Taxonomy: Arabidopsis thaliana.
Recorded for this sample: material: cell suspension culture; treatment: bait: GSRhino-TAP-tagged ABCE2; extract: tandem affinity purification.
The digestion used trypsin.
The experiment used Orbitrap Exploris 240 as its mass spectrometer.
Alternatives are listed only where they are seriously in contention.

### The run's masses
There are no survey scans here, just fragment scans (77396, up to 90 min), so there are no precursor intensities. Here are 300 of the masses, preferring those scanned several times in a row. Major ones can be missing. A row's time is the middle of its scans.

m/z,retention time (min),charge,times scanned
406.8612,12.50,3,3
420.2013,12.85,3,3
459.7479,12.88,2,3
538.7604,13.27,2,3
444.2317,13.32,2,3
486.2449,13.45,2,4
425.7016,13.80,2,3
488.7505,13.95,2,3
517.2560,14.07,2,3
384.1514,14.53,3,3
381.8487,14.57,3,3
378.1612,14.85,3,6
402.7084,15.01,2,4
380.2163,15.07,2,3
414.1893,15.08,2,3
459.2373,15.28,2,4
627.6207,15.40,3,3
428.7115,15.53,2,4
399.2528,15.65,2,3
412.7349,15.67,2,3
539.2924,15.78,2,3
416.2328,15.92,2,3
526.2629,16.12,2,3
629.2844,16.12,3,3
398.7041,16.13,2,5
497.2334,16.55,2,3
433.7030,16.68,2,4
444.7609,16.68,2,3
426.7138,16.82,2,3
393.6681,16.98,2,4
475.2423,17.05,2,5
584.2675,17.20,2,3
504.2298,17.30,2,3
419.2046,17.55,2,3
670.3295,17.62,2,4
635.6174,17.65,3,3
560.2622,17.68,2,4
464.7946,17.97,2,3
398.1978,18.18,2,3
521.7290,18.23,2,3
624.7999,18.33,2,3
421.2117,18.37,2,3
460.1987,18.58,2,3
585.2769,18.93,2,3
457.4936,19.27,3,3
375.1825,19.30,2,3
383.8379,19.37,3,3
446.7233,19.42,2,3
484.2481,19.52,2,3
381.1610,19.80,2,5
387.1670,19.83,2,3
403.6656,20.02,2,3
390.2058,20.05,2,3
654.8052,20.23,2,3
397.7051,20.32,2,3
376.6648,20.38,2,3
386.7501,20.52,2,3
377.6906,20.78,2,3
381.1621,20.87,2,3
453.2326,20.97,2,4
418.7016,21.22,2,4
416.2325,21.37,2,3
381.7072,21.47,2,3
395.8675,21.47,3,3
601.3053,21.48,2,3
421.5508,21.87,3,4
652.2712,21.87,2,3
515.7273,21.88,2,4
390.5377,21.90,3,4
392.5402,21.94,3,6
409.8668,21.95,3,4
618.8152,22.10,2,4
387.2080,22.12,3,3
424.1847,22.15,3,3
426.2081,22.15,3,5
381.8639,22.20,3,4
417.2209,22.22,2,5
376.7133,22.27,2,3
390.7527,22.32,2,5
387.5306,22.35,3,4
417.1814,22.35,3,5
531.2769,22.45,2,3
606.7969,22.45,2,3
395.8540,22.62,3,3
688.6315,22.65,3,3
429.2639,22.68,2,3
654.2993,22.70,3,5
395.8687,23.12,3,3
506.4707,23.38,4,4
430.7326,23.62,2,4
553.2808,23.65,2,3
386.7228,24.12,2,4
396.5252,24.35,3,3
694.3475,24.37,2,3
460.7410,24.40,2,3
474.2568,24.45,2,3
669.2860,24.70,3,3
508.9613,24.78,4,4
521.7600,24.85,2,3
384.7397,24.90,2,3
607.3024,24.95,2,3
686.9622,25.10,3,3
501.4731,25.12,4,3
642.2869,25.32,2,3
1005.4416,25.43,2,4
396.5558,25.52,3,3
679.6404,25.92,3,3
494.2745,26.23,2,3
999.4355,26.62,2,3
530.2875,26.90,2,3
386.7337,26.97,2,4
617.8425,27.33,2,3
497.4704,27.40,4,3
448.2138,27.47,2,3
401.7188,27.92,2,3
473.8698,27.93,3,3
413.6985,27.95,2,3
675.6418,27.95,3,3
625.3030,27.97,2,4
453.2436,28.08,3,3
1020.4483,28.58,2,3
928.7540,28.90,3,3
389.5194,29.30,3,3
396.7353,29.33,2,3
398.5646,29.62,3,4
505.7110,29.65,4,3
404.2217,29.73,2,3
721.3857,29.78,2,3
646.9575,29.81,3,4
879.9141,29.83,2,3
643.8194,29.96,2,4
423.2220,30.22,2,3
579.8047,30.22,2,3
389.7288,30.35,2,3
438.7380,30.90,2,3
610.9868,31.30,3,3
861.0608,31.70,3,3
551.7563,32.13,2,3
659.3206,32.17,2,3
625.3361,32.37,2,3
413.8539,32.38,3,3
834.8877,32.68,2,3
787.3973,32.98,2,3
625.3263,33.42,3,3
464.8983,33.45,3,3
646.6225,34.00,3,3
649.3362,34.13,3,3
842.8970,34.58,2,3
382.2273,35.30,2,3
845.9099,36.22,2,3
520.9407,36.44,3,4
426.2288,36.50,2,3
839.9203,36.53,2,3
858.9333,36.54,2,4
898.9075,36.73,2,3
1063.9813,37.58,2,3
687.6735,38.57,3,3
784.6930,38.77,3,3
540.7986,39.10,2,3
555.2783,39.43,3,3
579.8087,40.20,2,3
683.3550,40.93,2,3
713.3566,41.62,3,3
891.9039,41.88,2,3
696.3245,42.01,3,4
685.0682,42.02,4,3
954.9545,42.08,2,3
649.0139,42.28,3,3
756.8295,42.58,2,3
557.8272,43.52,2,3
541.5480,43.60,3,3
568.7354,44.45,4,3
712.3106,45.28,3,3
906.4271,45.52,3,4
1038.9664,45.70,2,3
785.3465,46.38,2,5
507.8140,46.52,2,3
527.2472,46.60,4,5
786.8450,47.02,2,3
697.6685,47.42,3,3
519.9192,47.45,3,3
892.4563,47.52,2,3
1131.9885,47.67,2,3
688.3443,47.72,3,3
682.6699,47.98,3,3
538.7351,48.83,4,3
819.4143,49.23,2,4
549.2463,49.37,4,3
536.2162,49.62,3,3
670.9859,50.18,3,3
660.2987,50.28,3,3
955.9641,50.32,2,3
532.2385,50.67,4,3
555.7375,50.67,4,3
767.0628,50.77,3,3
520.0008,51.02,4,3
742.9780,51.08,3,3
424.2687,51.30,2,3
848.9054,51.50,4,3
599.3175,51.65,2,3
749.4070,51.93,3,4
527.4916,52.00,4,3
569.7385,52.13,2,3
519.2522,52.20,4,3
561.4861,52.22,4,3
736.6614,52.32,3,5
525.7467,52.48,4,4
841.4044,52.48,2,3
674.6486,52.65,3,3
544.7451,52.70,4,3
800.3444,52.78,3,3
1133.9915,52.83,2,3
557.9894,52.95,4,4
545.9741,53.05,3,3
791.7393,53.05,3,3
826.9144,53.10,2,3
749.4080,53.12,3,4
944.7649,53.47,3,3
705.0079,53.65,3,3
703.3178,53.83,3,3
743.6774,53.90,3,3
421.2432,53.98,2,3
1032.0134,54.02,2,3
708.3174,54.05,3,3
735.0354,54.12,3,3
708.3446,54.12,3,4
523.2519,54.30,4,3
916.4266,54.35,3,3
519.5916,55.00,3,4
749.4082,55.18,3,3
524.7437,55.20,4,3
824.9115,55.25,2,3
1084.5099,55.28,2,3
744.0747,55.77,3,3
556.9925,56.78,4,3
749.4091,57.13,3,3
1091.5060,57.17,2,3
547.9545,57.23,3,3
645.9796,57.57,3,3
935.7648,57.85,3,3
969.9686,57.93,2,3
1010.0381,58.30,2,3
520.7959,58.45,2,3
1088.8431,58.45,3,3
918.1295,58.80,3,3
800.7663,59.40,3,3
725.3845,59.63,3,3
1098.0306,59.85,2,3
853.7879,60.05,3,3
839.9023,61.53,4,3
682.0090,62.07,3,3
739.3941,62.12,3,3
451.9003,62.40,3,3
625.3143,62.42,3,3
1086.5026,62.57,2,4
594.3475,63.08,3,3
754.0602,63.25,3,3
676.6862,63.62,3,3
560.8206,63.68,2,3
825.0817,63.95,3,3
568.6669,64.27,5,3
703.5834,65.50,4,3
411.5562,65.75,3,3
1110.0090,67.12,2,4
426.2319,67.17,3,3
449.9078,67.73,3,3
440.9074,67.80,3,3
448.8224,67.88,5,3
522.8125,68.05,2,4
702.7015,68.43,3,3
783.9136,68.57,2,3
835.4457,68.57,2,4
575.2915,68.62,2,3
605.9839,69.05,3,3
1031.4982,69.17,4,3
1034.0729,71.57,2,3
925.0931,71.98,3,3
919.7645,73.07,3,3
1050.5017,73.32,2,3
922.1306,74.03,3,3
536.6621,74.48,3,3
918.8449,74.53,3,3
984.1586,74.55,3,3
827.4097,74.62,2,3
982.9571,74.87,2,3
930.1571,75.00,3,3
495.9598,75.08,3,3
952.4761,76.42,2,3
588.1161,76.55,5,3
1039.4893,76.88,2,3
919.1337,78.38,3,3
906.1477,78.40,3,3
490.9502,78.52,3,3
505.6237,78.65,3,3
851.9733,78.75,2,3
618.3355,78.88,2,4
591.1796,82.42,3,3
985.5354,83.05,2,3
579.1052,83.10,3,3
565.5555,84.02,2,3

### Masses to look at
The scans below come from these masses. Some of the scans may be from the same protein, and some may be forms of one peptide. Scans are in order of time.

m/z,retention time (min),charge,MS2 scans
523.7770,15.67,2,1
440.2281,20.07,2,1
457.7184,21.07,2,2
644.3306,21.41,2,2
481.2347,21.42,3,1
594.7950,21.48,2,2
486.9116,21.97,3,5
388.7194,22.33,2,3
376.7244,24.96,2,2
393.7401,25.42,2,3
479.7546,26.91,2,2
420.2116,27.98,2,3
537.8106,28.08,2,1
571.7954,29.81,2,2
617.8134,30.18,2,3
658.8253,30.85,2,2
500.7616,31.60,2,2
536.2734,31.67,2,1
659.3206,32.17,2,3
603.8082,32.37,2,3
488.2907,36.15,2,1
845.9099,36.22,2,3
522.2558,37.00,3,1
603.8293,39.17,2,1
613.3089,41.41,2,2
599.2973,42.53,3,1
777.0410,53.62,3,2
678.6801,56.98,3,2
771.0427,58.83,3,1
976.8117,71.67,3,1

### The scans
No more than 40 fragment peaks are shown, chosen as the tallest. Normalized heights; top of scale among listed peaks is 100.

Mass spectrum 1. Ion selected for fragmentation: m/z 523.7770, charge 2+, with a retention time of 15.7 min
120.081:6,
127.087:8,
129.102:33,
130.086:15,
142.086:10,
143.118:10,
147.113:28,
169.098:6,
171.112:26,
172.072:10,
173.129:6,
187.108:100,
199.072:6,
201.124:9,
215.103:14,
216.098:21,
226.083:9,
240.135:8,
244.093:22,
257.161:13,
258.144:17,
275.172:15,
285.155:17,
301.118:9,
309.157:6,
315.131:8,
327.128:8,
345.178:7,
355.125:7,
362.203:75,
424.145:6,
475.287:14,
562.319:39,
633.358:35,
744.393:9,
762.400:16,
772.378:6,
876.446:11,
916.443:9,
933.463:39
Putative IDs:
1. LGNEASISQK - 0.99
From: Protein DUF642 L-GALACTONO-1,4-LACTONE-RESPONSIVE GENE 1 (DGR1, Q9SSB7)
Annotated peaks: y3 = 362.203; y5 = 562.319; y9 = 933.463; y6 = 633.358; y1-18 = 129.102; y1 = 147.113; b2 = 171.112; internal-NE = 244.093; internal-SQ = 216.098; y2-17 = 258.144; b3 = 285.155; y7 = 762.400; y2 = 275.172; y1-17 = 130.086; y4 = 475.287; a3 = 257.161; y8 = 876.446; internal-GN = 172.072; a2 = 143.118; internal-SI = 201.124; y9-17 = 916.443; internal-NE-18 = 226.083; y7-18 = 744.393; internal-NEA = 315.131; y3-17 = 345.178; internal-SI-28 = 173.129; b8 = 772.378

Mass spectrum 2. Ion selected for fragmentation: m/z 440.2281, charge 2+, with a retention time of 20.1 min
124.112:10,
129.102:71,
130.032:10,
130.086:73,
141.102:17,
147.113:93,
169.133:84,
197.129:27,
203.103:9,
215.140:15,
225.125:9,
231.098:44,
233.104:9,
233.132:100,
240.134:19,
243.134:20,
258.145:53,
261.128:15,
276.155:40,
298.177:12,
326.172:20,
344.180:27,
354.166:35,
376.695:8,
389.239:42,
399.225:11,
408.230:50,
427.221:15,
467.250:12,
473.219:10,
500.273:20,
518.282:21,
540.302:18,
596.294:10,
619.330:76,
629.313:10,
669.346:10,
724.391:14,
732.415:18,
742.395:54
Putative IDs:
1. IM[Oxidation]TELEK - 0.98
From: Uncharacterized protein (AXX17_At5g16920, A0A178UJH9)
Annotated peaks: a2 = 233.132; y1 = 147.113; y5 = 619.330; y1-17 = 130.086; y1-18 = 129.102; y2-18 = 258.145; parent-64^2+ = 408.230; internal-TE = 231.098; y3 = 389.239; y2 = 276.155; b2-64 = 197.129; internal-TEL = 344.180; y4 = 518.282; internal-TEL-18 = 326.172; y4-18 = 500.273; internal-EL = 243.134; b5-64 = 540.302; internal-EL-28 = 215.140; b4-64 = 427.221; b2 = 261.128; b3-64 = 298.177; b6-64 = 669.346; internal-EL-18 = 225.125; internal-TE-28 = 203.103

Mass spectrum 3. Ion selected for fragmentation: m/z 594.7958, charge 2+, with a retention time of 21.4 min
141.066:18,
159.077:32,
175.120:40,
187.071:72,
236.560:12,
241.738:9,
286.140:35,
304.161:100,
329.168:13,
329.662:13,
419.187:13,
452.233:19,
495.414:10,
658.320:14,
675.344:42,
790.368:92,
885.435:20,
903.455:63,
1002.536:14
Putative IDs:
1. GEVLDQKDER - 0.99
From: ABC transporter E family member 2 (ABCE2, Q8LPJ4)
Annotated peaks: y2 = 304.161; y6 = 790.368; b2 = 187.071; y7 = 903.455; y5 = 675.344; y1 = 175.120; b3 = 286.140; a2 = 159.077; b8 = 885.435; y7^2+ = 452.233; y5-17 = 658.320; y8 = 1002.536; y5-18^2+ = 329.168; y5-17^2+ = 329.662; y3 = 419.187

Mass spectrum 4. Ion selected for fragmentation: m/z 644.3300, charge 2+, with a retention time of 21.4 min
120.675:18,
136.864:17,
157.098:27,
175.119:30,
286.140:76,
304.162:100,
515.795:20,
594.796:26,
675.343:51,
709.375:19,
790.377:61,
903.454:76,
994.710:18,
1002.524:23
Relative to scan 3, this peptide measures about 99.07 Da heavier. The peaks in common include scan 3's y1, y2, y5, y6, y7 and y8. Moved by the same mass: scan 3's b2 to 286.140 (b3 here).
Putative IDs:
1. VGEVLDQKDER - 0.99
From: ABC transporter E family member 2 (ABCE2, Q8LPJ4)
Annotated peaks: y2 = 304.162; b3 = 286.140; y7 = 903.454; y6 = 790.377; y5 = 675.343; y1 = 175.119; b2 = 157.098; y10^2+ = 594.796; y8 = 1002.524

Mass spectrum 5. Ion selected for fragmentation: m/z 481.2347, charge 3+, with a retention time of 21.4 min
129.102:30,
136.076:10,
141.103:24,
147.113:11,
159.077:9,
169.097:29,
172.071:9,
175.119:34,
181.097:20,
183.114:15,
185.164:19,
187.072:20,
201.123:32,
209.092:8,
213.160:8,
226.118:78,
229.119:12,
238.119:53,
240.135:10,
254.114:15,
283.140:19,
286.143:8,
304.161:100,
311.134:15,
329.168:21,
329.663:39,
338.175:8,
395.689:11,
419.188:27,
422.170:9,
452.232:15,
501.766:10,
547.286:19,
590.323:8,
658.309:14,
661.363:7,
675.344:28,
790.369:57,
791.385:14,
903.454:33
Putative IDs:
1. GN[Ammonia-loss]VGEVLDQKDER - 0.45
2. none of these - 0.55
From: ABC transporter E family member 2 (ABCE2, Q8LPJ4), if the peptide is right
Annotated peaks: y2 = 304.161; a3 = 226.118; y6 = 790.369; y5-17^2+ = 329.663; y1 = 175.119; y7 = 903.454; internal-EV-28 = 201.123; y5 = 675.344; y3 = 419.188; y5-18^2+ = 329.168; internal-GE = 187.072; internal-VL-28 = 185.164; y4 = 547.286; a4 = 283.140; b3 = 254.114; y7^2+ = 452.232; b4 = 311.134; y5-17 = 658.309; internal-EV = 229.119; y6^2+ = 395.689; y8^2+ = 501.766; b5-18 = 422.170; internal-GE-28 = 159.077; y5^2+ = 338.175; internal-VL = 213.160

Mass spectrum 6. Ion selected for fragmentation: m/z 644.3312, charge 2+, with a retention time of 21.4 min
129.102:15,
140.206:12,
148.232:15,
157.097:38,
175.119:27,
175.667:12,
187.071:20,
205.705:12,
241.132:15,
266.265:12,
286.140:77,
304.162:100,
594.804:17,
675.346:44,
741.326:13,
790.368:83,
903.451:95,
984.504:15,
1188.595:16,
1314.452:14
Same precursor as scan 4 and at about the same time. Shared peaks include scan 4's b2, b3, y1, y2, y5, y6, y7 and y10^2+.
Putative IDs:
1. VGEVLDQKDER - 0.99
From: ABC transporter E family member 2 (ABCE2, Q8LPJ4)
Annotated peaks: y2 = 304.162; y7 = 903.451; y6 = 790.368; b3 = 286.140; y5 = 675.346; b2 = 157.097; y1 = 175.119; internal-GE = 187.071; y10^2+ = 594.804; y10 = 1188.595; a2 = 129.102; b9 = 984.504

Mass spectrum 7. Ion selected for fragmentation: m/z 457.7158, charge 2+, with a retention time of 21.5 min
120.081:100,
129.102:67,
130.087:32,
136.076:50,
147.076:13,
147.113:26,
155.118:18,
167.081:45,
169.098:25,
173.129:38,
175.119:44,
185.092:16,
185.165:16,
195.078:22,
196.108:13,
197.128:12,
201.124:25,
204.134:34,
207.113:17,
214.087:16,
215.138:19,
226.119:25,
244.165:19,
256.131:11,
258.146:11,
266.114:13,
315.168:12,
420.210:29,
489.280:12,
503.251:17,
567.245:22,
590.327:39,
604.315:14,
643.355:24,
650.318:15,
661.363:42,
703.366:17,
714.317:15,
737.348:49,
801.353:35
Putative IDs:
1. LSFM[Oxidation]SEGK - 0.99
From: Protein TEEBE (TEB, O22940)
Annotated peaks: immonium F = 120.081; y1-18 = 129.102; y7-64 = 737.348; a2 = 173.129; y7 = 801.353; y2 = 204.134; y1-17 = 130.087; y4 = 420.210; y1 = 147.113; b2 = 201.124; y5 = 567.245; y5-64 = 503.251; y6-64 = 650.318; y6 = 714.317; y3-18 = 315.168

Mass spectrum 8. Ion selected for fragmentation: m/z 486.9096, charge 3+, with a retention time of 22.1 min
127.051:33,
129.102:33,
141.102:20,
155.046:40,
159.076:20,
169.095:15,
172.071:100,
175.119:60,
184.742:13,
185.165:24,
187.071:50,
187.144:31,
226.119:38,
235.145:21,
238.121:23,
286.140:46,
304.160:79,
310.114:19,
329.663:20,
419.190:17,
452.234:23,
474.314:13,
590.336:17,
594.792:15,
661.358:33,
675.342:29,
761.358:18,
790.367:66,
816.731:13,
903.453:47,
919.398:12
Compared with scan 6, this peptide measures about 171.06 Da heavier. Recurring here: scan 6's y1, y2, y5, y6, y7 and y10^2+.
Putative IDs:
1. GNVGEVLDQKDER - 0.99
From: ABC transporter E family member 2 (ABCE2, Q8LPJ4)
Annotated peaks: b2 = 172.071; y2 = 304.160; y6 = 790.367; y1 = 175.119; internal-GE = 187.071; y7 = 903.453; internal-VGE = 286.140; b2-17 = 155.046; y5 = 675.342; y7^2+ = 452.234; y5-17^2+ = 329.663; internal-GE-28 = 159.076; y3 = 419.190; y10^2+ = 594.792

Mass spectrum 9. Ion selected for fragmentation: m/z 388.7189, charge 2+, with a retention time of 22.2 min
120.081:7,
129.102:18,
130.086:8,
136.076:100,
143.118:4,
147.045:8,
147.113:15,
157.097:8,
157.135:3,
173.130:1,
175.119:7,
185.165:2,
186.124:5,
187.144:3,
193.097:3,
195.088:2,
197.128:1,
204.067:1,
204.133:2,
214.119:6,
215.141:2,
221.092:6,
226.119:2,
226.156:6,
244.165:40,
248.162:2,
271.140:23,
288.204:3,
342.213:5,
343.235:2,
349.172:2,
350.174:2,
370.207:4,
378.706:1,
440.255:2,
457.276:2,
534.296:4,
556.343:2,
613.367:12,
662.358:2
Putative IDs:
1. YGVNVPK - 0.99
From: Succinate--CoA ligase [ADP-forming] subunit beta, mitochondrial (At2g20420, O82662)
Annotated peaks: immonium Y = 136.076; y2 = 244.165; internal-GVN = 271.140; y1-18 = 129.102; y1 = 147.113; y6 = 613.367; y1-17 = 130.086; internal-GV = 157.097; b2 = 221.092; y2-18 = 226.156; internal-VN = 214.119; internal-VN-28 = 186.124; internal-GVNV = 370.207; a2 = 193.097; y5 = 556.343; y4 = 457.276; y3 = 343.235; y4-17 = 440.255; internal-VP = 197.128

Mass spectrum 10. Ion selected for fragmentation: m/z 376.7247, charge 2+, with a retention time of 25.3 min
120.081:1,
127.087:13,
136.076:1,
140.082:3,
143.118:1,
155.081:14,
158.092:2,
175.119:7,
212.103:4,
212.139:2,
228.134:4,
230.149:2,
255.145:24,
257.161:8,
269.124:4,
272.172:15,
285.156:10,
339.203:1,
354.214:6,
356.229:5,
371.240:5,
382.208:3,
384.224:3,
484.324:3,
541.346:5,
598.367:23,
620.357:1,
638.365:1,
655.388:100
Putative IDs:
1. VANPVPR - 0.85
2. VANPPVR - 0.05
Different peptides fit this precursor.
From: DNA polymerase epsilon catalytic subunit A (POL2A, F4HW04)
Annotated peaks (best match): y2-17 = 255.145; y2 = 272.172; b3 = 285.156; a3 = 257.161; y1 = 175.119; y3-17 = 354.214; y3 = 371.240; b4 = 382.208; y1-17 = 158.092; a2 = 143.118

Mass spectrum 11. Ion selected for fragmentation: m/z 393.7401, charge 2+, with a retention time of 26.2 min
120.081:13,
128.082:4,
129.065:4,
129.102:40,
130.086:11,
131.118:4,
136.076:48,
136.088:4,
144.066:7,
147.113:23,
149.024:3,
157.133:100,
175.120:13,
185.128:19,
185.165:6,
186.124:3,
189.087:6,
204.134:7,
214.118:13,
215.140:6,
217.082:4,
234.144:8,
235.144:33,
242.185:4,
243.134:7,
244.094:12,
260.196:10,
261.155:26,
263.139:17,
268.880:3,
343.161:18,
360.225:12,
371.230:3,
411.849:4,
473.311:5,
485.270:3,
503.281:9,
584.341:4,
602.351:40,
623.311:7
Putative IDs:
1. AIELVGGK - 0.65
2. ALVNELK - 0.30
Different peptides fit this precursor.
From: Protein DUF642 L-GALACTONO-1,4-LACTONE-RESPONSIVE GENE 1 (DGR1, Q9SSB7), if the peptide is right
Annotated peaks (best match): a2 = 157.133; y6 = 602.351; y1-18 = 129.102; y3 = 261.155; y1 = 147.113; b2 = 185.128; internal-VGG = 214.118; y4 = 360.225; y1-17 = 130.086; y2 = 204.134; internal-IE = 243.134; internal-IE-28 = 215.140; y5 = 473.311; y6-18 = 584.341; y2-18 = 186.124

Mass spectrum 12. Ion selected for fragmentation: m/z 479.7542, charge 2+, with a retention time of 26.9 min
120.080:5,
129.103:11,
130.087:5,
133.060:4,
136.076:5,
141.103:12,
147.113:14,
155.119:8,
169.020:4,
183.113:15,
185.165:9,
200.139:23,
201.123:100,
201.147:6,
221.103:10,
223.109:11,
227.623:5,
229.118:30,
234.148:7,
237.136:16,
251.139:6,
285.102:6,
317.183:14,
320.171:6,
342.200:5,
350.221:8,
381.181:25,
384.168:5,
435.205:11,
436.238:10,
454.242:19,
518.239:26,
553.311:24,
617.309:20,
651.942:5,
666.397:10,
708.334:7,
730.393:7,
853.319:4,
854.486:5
Putative IDs:
1. DLIVHM[Oxidation]SK - 0.99
From: Glyceraldehyde-3-phosphate dehydrogenase GAPC1, cytosolic (GAPC1, P25858) (or a close relative)
Annotated peaks: a2 = 201.123; b2 = 229.118; y4 = 518.239; y3 = 381.181; y5-64 = 553.311; y5 = 617.309; y4-64 = 454.242; internal-VH = 237.136; y3-64 = 317.183; y1 = 147.113; y1-18 = 129.103; y6-64 = 666.397; internal-IVH = 350.221; y2 = 234.148; y6 = 730.393; internal-HM[Oxidation] = 285.102; internal-VHM[Oxidation] = 384.168; b3 = 342.200; y1-17 = 130.087

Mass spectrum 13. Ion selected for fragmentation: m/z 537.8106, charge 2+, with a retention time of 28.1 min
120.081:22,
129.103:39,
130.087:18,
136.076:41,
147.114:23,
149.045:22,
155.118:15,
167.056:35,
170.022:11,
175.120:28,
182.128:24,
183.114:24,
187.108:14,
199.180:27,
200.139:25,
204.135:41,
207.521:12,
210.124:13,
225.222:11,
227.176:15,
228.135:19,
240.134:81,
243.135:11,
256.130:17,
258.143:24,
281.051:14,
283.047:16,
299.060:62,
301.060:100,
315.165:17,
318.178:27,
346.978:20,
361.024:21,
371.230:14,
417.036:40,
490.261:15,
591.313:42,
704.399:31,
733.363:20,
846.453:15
Putative IDs:
1. GSILITTANGK - 0.99
From: Enoyl-CoA delta isomerase 2, peroxisomal (ECI2, O23299)
Annotated peaks: b3-18 = 240.134; y6 = 591.313; y2 = 204.135; y1-18 = 129.103; y7 = 704.399; y3 = 318.178; b3 = 258.143; y1 = 147.114; y1-17 = 130.087; y5 = 490.261; b4 = 371.230; y2-17 = 187.108

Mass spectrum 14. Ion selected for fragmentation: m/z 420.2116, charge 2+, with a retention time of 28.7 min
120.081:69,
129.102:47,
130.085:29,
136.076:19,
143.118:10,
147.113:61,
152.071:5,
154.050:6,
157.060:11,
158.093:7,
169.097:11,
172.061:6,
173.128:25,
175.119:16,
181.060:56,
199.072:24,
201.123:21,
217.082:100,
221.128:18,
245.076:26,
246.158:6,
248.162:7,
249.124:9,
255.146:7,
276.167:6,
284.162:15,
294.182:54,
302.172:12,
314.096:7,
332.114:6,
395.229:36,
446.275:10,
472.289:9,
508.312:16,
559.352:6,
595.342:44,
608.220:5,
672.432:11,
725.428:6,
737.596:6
Putative IDs:
1. DESLTFK - 0.98
From: ABC transporter E family member 2 (ABCE2, Q8LPJ4)
Annotated peaks: a2 = 217.082; immonium F = 120.081; y1 = 147.113; y2 = 294.182; y1-18 = 129.102; y5 = 595.342; y3 = 395.229; y1-17 = 130.085; b2 = 245.076; internal-SL-28 = 173.128; internal-SL = 201.123; internal-TF-28 = 221.128; y4 = 508.312; internal-SLT-18 = 284.162; internal-SLT = 302.172; internal-TF = 249.124; b3-18 = 314.096; b3 = 332.114

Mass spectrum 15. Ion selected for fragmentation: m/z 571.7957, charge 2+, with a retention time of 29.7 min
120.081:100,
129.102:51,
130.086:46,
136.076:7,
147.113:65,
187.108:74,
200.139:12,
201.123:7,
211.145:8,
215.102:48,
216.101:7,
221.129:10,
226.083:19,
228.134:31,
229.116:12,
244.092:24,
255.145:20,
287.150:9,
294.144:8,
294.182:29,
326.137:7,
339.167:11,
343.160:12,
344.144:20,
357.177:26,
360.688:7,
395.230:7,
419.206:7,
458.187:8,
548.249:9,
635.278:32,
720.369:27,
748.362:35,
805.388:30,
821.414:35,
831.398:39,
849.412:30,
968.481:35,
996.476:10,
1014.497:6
Against scan 14, the neutral mass is about 303.17 Da heavier. Recurring here: scan 14's y1, y2 and y3. Moved by the same mass: scan 14's b2 to 548.249 (b4 here), b3 to 635.278 (b5 here).
Putative IDs:
1. FRDESLTFK - 0.99
From: ABC transporter E family member 2 (ABCE2, Q8LPJ4)
Annotated peaks: immonium F = 120.081; y1 = 147.113; y1-18 = 129.102; y1-17 = 130.086; b7-18 = 831.398; a8 = 968.481; b6 = 748.362; y7-18 = 821.414; b5 = 635.278; b7 = 849.412; y2 = 294.182; a6 = 720.369; b8 = 996.476; b2-17 = 287.150; b4 = 548.249; internal-SL = 201.123; y3 = 395.230; b3 = 419.206

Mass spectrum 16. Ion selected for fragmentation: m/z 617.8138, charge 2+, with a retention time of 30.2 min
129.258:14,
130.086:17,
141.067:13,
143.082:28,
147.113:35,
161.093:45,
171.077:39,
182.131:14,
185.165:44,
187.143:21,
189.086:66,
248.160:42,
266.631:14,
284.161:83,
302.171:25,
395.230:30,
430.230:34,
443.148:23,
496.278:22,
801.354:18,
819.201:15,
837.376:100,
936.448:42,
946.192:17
Putative IDs: unidentified

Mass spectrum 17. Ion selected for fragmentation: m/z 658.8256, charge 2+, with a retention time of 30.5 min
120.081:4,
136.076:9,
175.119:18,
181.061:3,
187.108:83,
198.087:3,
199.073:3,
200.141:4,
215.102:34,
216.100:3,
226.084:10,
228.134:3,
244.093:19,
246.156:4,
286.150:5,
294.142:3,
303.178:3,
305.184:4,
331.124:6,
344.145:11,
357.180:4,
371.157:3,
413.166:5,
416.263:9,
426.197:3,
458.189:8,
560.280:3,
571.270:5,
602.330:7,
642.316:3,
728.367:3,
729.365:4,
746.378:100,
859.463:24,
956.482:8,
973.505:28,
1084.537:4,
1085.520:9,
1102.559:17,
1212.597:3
Putative IDs:
1. DVENLSGGELQR - 0.99
From: ABC transporter E family member 2 (ABCE2, Q8LPJ4)
Annotated peaks: y7 = 746.378; a2 = 187.108; b2 = 215.102; y9 = 973.505; y8 = 859.463; internal-EN = 244.093; y1 = 175.119; y10 = 1102.559; b3 = 344.145; internal-EN-18 = 226.084; y10-17 = 1085.520; y3 = 416.263; b4 = 458.189; y9-17 = 956.482; y5 = 602.330; internal-SGGE = 331.124; y2-17 = 286.150; b5 = 571.270; internal-NL-28 = 200.141; y10-18 = 1084.537; y2 = 303.178; y7-18 = 728.367; y6-17 = 642.316; internal-NL = 228.134

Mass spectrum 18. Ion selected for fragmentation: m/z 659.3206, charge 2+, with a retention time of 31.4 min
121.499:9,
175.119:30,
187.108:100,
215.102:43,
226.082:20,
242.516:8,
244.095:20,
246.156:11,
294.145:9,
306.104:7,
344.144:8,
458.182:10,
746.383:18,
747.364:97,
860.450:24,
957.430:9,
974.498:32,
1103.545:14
Relative to scan 17, this peptide measures about 0.99 Da heavier. Recurring here: scan 17's b2, b3, b4 and y1. Shifted by that mass: scan 17's y7 to 747.364, y8 to 860.450, y9 to 974.498, y10 to 1103.545.
Putative IDs:
1. DVENLSGGELQ[Deamidated]R - 0.80
2. none of these - 0.20
From: ABC transporter E family member 2 (ABCE2, Q8LPJ4), if the peptide is right
Annotated peaks: a2 = 187.108; y7 = 747.364; b2 = 215.102; y9 = 974.498; y1 = 175.119; y8 = 860.450; internal-EN-18 = 226.082; internal-EN = 244.095; y10 = 1103.545; b4 = 458.182; b3 = 344.144

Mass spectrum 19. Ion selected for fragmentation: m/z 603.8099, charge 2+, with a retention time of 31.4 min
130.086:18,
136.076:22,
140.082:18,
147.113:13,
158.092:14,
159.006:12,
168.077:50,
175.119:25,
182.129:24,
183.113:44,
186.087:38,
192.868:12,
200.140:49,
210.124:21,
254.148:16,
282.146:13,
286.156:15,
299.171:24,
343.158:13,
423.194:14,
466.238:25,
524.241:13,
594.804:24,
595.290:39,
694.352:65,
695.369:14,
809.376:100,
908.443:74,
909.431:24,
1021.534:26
Putative IDs:
1. QGIVDVEYQR - 0.99
From: Expansin-like A3 (EXLA3, Q9LZT5)
Annotated peaks: y6 = 809.376; y7 = 908.443; y5 = 694.352; b2-18 = 168.077; y4 = 595.290; b2 = 186.087; y8 = 1021.534; y3 = 466.238; y1 = 175.119; parent-18^2+ = 594.804; b3 = 299.171; immonium Y = 136.076; y2-17 = 286.156; a2 = 158.092; b3-17 = 282.146

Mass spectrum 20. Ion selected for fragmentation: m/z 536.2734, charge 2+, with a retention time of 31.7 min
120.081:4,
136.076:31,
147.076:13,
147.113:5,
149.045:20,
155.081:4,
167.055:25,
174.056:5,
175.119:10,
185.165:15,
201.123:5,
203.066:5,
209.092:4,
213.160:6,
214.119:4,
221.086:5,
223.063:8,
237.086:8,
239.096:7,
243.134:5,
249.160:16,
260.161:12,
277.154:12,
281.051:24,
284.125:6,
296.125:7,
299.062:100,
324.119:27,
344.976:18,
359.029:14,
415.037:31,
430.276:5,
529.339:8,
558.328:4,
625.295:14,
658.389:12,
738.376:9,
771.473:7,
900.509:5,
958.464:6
Putative IDs:
1. LGYIAYSER - 0.90
From: Aromatic aminotransferase ISS1 (ISS1, Q9C969)
Annotated peaks: immonium Y = 136.076; y5 = 625.295; y1 = 175.119; y6 = 738.376; y8 = 958.464

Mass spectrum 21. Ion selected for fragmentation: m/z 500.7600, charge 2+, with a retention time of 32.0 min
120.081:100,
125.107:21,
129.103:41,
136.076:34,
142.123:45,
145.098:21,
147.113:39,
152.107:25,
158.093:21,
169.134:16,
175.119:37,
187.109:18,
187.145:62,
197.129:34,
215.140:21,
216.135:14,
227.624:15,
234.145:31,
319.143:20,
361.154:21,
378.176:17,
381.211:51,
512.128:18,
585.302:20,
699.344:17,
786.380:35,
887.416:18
Putative IDs:
1. LTSNGFFSK - 0.99
From: Microtubule-associated protein 70-3 (MAP70.3, Q9ZUA3)
Annotated peaks: immonium F = 120.081; a2 = 187.145; y3 = 381.211; y1-18 = 129.103; y1 = 147.113; y7 = 786.380; b2-18 = 197.129; y2 = 234.145; b2 = 215.140; y5 = 585.302; y8 = 887.416; y6 = 699.344; y2-18 = 216.135

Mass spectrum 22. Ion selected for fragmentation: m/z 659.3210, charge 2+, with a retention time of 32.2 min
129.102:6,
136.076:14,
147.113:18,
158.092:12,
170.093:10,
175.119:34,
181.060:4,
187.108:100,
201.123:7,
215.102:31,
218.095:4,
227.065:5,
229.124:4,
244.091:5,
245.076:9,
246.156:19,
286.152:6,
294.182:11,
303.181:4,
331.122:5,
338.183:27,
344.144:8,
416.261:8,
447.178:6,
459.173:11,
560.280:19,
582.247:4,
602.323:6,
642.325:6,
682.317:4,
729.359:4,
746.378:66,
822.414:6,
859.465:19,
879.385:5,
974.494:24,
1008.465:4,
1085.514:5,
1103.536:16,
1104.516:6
Relative to scan 17, this peptide measures about 0.99 Da heavier. Recurring here: that scan's b2, b3, y1, y2, y3, y5, y7 and y8. Moved by the same mass: that scan's b4 to 459.173, y9 to 974.494, y10 to 1103.536.
Putative IDs:
1. DVEN[Deamidated]LSGGELQR - 0.99
From: ABC transporter E family member 2 (ABCE2, Q8LPJ4)
Annotated peaks: a2 = 187.108; y7 = 746.378; y1 = 175.119; b2 = 215.102; y9 = 974.494; y8 = 859.465; y10 = 1103.536; y1-17 = 158.092; b4 = 459.173; internal-EN[Deamidated] = 245.076; y3 = 416.261; b3 = 344.144; internal-LS = 201.123; y2-17 = 286.152; y5 = 602.323; y6-17 = 642.325; y10-18 = 1085.514; internal-EN[Deamidated]-18 = 227.065; internal-GGE = 244.091; internal-SGGE = 331.122; y2 = 303.181; y7-17 = 729.359

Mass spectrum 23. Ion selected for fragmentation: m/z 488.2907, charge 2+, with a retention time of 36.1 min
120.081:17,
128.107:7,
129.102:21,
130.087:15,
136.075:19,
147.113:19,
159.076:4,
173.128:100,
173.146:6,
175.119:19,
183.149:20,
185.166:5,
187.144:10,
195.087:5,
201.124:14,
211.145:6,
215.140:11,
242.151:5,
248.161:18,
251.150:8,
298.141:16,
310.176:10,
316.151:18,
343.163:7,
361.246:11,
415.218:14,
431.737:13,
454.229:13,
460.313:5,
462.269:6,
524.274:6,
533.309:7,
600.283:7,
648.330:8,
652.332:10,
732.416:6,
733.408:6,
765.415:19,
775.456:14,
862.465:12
Putative IDs:
1. SIDSLVITK - 0.99
From: Protein disulfide isomerase-like 1-4 (PDIL1-4, Q9FF55)
Annotated peaks: a2 = 173.128; y1-18 = 129.102; y1 = 147.113; y2 = 248.161; b3 = 316.151; b3-18 = 298.141; y1-17 = 130.087; internal-DSLV = 415.218; b2 = 201.124; y7 = 775.456; internal-IT = 215.140; y3 = 361.246; internal-IT-28 = 187.144; y4 = 460.313

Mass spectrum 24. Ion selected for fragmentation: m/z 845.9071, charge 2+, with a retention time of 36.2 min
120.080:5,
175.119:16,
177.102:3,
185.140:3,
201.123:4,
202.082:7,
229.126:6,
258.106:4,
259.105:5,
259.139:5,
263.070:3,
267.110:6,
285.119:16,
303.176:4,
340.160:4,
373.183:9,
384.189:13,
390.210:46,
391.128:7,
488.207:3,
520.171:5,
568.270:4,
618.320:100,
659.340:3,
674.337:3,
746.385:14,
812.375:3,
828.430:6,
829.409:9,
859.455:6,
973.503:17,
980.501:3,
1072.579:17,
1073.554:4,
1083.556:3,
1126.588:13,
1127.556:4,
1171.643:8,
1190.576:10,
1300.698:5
Putative IDs:
1. M[Oxidation]DQEVVNLSGGELQR - 0.99
From: ABC transporter E family member 2 (ABCE2, Q8LPJ4)
Annotated peaks: y9 = 973.503; y10 = 1072.579; y1 = 175.119; y7 = 746.385; y11 = 1171.643; internal-SGG = 202.082; b3 = 391.128; y8 = 859.455; y12 = 1300.698; b4 = 520.171; y2 = 303.176; b2 = 263.070; y6 = 659.340

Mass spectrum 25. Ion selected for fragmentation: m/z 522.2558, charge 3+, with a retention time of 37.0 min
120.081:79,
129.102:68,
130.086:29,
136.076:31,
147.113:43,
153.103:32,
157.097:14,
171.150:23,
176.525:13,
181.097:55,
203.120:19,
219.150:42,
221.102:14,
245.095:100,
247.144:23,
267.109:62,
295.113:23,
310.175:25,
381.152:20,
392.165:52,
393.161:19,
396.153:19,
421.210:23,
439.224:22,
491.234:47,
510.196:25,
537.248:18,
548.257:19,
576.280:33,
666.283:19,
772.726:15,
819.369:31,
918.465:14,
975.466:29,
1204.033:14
Putative IDs:
1. PM[Oxidation]FVVGVNEHEYK - 0.95
From: Glyceraldehyde-3-phosphate dehydrogenase GAPC1, cytosolic (GAPC1, P25858) (or a close relative)
Annotated peaks: b2 = 245.095; immonium F = 120.081; y1-18 = 129.102; internal-EH = 267.109; b2-64 = 181.097; b3 = 392.165; b4 = 491.234; y1 = 147.113; internal-FV-28 = 219.150; y4 = 576.280; immonium Y = 136.076; y6 = 819.369; y1-17 = 130.086; y8 = 975.466; y2 = 310.175; internal-NEHE = 510.196; internal-M[Oxidation]F = 295.113; internal-FV = 247.144; y3-18 = 421.210; y3 = 439.224; internal-NEH = 381.152; internal-EHE = 396.153; internal-VG = 157.097

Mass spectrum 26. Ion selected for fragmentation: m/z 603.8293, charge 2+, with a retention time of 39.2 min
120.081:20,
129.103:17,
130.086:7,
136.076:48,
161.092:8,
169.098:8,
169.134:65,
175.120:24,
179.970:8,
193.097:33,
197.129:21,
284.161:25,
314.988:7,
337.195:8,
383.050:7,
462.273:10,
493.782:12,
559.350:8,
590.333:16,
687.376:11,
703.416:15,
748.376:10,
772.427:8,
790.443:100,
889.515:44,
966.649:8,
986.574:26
Putative IDs:
1. GYPVSIQSLSR - 0.99
From: Large ribosomal subunit protein uL1c (AN1_LOCUS10774, A0A654F199)
Annotated peaks: y7 = 790.443; internal-PV-28 = 169.134; immonium Y = 136.076; y8 = 889.515; a2 = 193.097; y9 = 986.574; internal-PVS = 284.161; y1 = 175.120; internal-PV = 197.129; y5 = 590.333; y6 = 703.416; y9^2+ = 493.782; y4 = 462.273; y7-18 = 772.427

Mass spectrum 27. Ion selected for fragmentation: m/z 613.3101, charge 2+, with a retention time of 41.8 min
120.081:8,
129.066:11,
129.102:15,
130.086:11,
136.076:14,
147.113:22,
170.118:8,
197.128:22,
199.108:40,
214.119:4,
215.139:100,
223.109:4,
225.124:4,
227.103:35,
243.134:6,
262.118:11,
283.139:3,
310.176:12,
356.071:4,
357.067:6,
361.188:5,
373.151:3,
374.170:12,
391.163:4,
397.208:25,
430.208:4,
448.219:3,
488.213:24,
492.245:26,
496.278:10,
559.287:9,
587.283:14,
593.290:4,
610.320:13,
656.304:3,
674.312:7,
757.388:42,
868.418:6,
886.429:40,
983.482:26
Putative IDs:
1. EIPEFNVSYK - 0.99
From: ABC transporter E family member 2 (ABCE2, Q8LPJ4) (or a close relative)
Annotated peaks: a2 = 215.139; y6 = 757.388; y7 = 886.429; internal-PE-28 = 199.108; internal-PE = 227.103; y8^2+ = 492.245; y8 = 983.482; y3 = 397.208; internal-PEFN = 488.213; y1 = 147.113; y1-18 = 129.102; immonium Y = 136.076; internal-PEFNV = 587.283; y5 = 610.320; y2 = 310.176; internal-PEF = 374.170; internal-FN = 262.118; y1-17 = 130.086; y4 = 496.278; immonium F = 120.081; internal-PEFNVS = 674.312; b2 = 243.134; y7-18 = 868.418; internal-FNV = 361.188; internal-EFN = 391.163; y5-17 = 593.290; internal-NV = 214.119; b2-18 = 225.124; internal-EFN-18 = 373.151; internal-FNVS = 448.219

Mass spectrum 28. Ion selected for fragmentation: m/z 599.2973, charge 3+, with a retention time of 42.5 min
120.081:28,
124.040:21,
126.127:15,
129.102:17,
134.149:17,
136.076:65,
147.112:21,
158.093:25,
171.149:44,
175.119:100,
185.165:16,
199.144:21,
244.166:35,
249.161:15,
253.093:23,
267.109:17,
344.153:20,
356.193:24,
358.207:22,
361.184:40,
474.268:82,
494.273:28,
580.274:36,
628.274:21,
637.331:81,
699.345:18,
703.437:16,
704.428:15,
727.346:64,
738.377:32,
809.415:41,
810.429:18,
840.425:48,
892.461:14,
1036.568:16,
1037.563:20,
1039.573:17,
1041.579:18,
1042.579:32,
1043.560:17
Putative IDs:
1. VVEHDFIM[Oxidation]ATYLADR - 0.99
From: ABC transporter E family member 2 (ABCE2, Q8LPJ4)
Annotated peaks: y1 = 175.119; y4 = 474.268; y5 = 637.331; immonium Y = 136.076; b6 = 727.346; b7 = 840.425; a2 = 171.149; y7 = 809.415; y3 = 361.184; b5 = 580.274; y6 = 738.377; immonium F = 120.081; y1-17 = 158.093; internal-HD = 253.093; b2 = 199.144; y3-17 = 344.153; a6 = 699.345; internal-EH = 267.109

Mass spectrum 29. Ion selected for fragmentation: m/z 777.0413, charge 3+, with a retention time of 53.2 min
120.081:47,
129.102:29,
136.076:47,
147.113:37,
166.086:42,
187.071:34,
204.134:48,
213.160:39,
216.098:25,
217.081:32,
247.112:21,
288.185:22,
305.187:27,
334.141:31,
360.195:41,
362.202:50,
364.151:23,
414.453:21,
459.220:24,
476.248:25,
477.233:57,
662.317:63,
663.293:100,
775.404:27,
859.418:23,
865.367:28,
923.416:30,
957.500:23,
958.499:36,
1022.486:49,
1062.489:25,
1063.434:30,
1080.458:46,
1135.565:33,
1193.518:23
Putative IDs:
1. VSEGEFTDSQIIVM[Oxidation]LGEN[Deamidated]GTGK at M+1 - 0.90
From: ABC transporter E family member 2 (ABCE2, Q8LPJ4)
Annotated peaks: y7 = 663.293; y5 = 477.233; y4 = 362.202; y10 = 1022.486; y2 = 204.134; immonium F = 120.081; b10 = 1080.458; internal-IVM[Oxidation] = 360.195; internal-IV = 213.160; y1 = 147.113; internal-EG = 187.071; y11 = 1135.565; internal-SE = 217.081; internal-GEF = 334.141; y9 = 923.416; b10-17 = 1063.434; y1-18 = 129.102; b8 = 865.367; y3 = 305.187; internal-SQ = 216.098; y20-18^2+ = 1062.489; y5-18 = 459.220; y9-64 = 859.418; b11 = 1193.518; internal-FTD = 364.151; internal-VM[Oxidation] = 247.112

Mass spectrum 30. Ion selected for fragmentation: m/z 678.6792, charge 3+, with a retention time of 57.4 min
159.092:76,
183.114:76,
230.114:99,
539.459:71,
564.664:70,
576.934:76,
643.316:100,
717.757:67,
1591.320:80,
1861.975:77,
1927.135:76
Putative IDs: no confident match

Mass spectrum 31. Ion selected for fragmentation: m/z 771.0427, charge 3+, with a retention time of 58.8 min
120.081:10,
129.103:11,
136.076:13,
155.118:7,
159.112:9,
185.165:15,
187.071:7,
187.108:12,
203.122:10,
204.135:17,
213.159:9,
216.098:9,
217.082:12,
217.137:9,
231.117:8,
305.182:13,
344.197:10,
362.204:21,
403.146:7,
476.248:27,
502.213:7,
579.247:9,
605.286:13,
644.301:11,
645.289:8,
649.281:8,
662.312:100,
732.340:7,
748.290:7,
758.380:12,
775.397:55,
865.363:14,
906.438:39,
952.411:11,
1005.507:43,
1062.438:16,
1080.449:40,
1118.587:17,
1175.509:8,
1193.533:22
Putative IDs:
1. VSEGEFTDSQIIVMLGENGTGK - 0.99
From: ABC transporter E family member 2 (ABCE2, Q8LPJ4)
Annotated peaks: y7 = 662.312; y8 = 775.397; y10 = 1005.507; b10 = 1080.449; y9 = 906.438; y5 = 476.248; b11 = 1193.533; y4 = 362.204; y2 = 204.135; y11 = 1118.587; b10-18 = 1062.438; internal-IV-28 = 185.165; b8 = 865.363; y6 = 605.286; y3 = 305.182; b2 = 187.108; internal-SE = 217.082; y1-18 = 129.103; y7-18 = 644.301; internal-VM-28 = 203.122; y4-18 = 344.197; immonium F = 120.081; internal-SQ = 216.098; internal-IV = 213.159; a2 = 159.112; y7-17 = 645.289; internal-VM = 231.117; b6 = 649.281; internal-SEGE = 403.146; b5 = 502.213; internal-EG = 187.071

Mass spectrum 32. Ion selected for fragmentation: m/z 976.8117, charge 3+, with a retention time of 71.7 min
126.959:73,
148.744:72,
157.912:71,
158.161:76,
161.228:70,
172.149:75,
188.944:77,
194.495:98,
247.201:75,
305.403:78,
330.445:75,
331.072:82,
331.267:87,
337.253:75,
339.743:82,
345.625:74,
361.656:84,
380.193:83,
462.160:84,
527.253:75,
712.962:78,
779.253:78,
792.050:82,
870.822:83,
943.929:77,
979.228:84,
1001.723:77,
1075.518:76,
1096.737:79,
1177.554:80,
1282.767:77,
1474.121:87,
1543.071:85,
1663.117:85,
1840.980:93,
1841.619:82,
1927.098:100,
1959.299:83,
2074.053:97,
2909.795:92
Putative IDs: no confident match

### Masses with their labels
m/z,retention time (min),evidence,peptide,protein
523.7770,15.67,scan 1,LGNEASISQK,DGR1
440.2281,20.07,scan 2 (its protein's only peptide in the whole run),IM[Oxidation]TELEK,Uncharacterized protein (A0A178UJH9) (rests on one peptide)
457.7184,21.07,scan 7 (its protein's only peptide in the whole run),LSFM[Oxidation]SEGK,TEB (rests on one peptide)
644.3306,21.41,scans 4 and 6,VGEVLDQKDER,ABCE2
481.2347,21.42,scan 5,GN[Ammonia-loss]VGEVLDQKDER (only a guess),"ABCE2, if the peptide is right"
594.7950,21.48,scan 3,GEVLDQKDER,ABCE2
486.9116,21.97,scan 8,GNVGEVLDQKDER,ABCE2
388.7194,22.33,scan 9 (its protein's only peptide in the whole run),YGVNVPK,At2g20420 (rests on one peptide)
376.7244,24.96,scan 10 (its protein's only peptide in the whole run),VANPVPR,POL2A (rests on one peptide)
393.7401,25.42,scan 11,AIELVGGK (uncertain),"DGR1, if the peptide is right"
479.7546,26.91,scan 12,DLIVHM[Oxidation]SK,GAPC1 (or a close relative)
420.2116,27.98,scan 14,DESLTFK,ABCE2
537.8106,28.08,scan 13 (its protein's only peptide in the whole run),GSILITTANGK,ECI2 (rests on one peptide)
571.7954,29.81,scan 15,FRDESLTFK,ABCE2
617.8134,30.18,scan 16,not assigned,-
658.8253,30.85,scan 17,DVENLSGGELQR,ABCE2
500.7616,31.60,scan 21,LTSNGFFSK,MAP70.3
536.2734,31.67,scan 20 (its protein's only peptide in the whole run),LGYIAYSER,ISS1 (rests on one peptide)
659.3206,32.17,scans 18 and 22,DVEN[Deamidated]LSGGELQR,ABCE2
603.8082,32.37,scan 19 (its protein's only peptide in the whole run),QGIVDVEYQR,EXLA3 (rests on one peptide)
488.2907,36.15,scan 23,SIDSLVITK,PDIL1-4
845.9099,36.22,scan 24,M[Oxidation]DQEVVNLSGGELQR,ABCE2
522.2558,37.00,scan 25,PM[Oxidation]FVVGVNEHEYK,GAPC1 (or a close relative)
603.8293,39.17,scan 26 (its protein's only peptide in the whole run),GYPVSIQSLSR,Large ribosomal subunit protein uL1c (A0A654F199) (rests on one peptide)
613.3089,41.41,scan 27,EIPEFNVSYK,ABCE2 (or a close relative)
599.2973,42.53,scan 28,VVEHDFIM[Oxidation]ATYLADR,ABCE2
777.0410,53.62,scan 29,VSEGEFTDSQIIVM[Oxidation]LGEN[Deamidated]GTGK at M+1,ABCE2
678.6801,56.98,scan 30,not assigned,-
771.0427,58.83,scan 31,VSEGEFTDSQIIVMLGENGTGK,ABCE2
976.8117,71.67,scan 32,not assigned,-

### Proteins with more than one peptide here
- Scans 3, 4, 6, 8, 14, 15, 17, 22, 24, 27, 28, 29 and 31: 10 peptides of ABC transporter E family member 2 (ABCE2, Q8LPJ4). These scans cover residues 182-194, 213-224, 324-332, 366-387, 409-418, 461-475 and 523-537 of its 605 residues. 1 of the peptides could also come from a close relative. Scans 5 and 18 may belong here too.
- Scans 12 and 25: 2 peptides of Glyceraldehyde-3-phosphate dehydrogenase GAPC1, cytosolic (GAPC1, P25858). These scans cover residues 133-145 and 330-337 of its 338 residues. Each could also come from a close relative.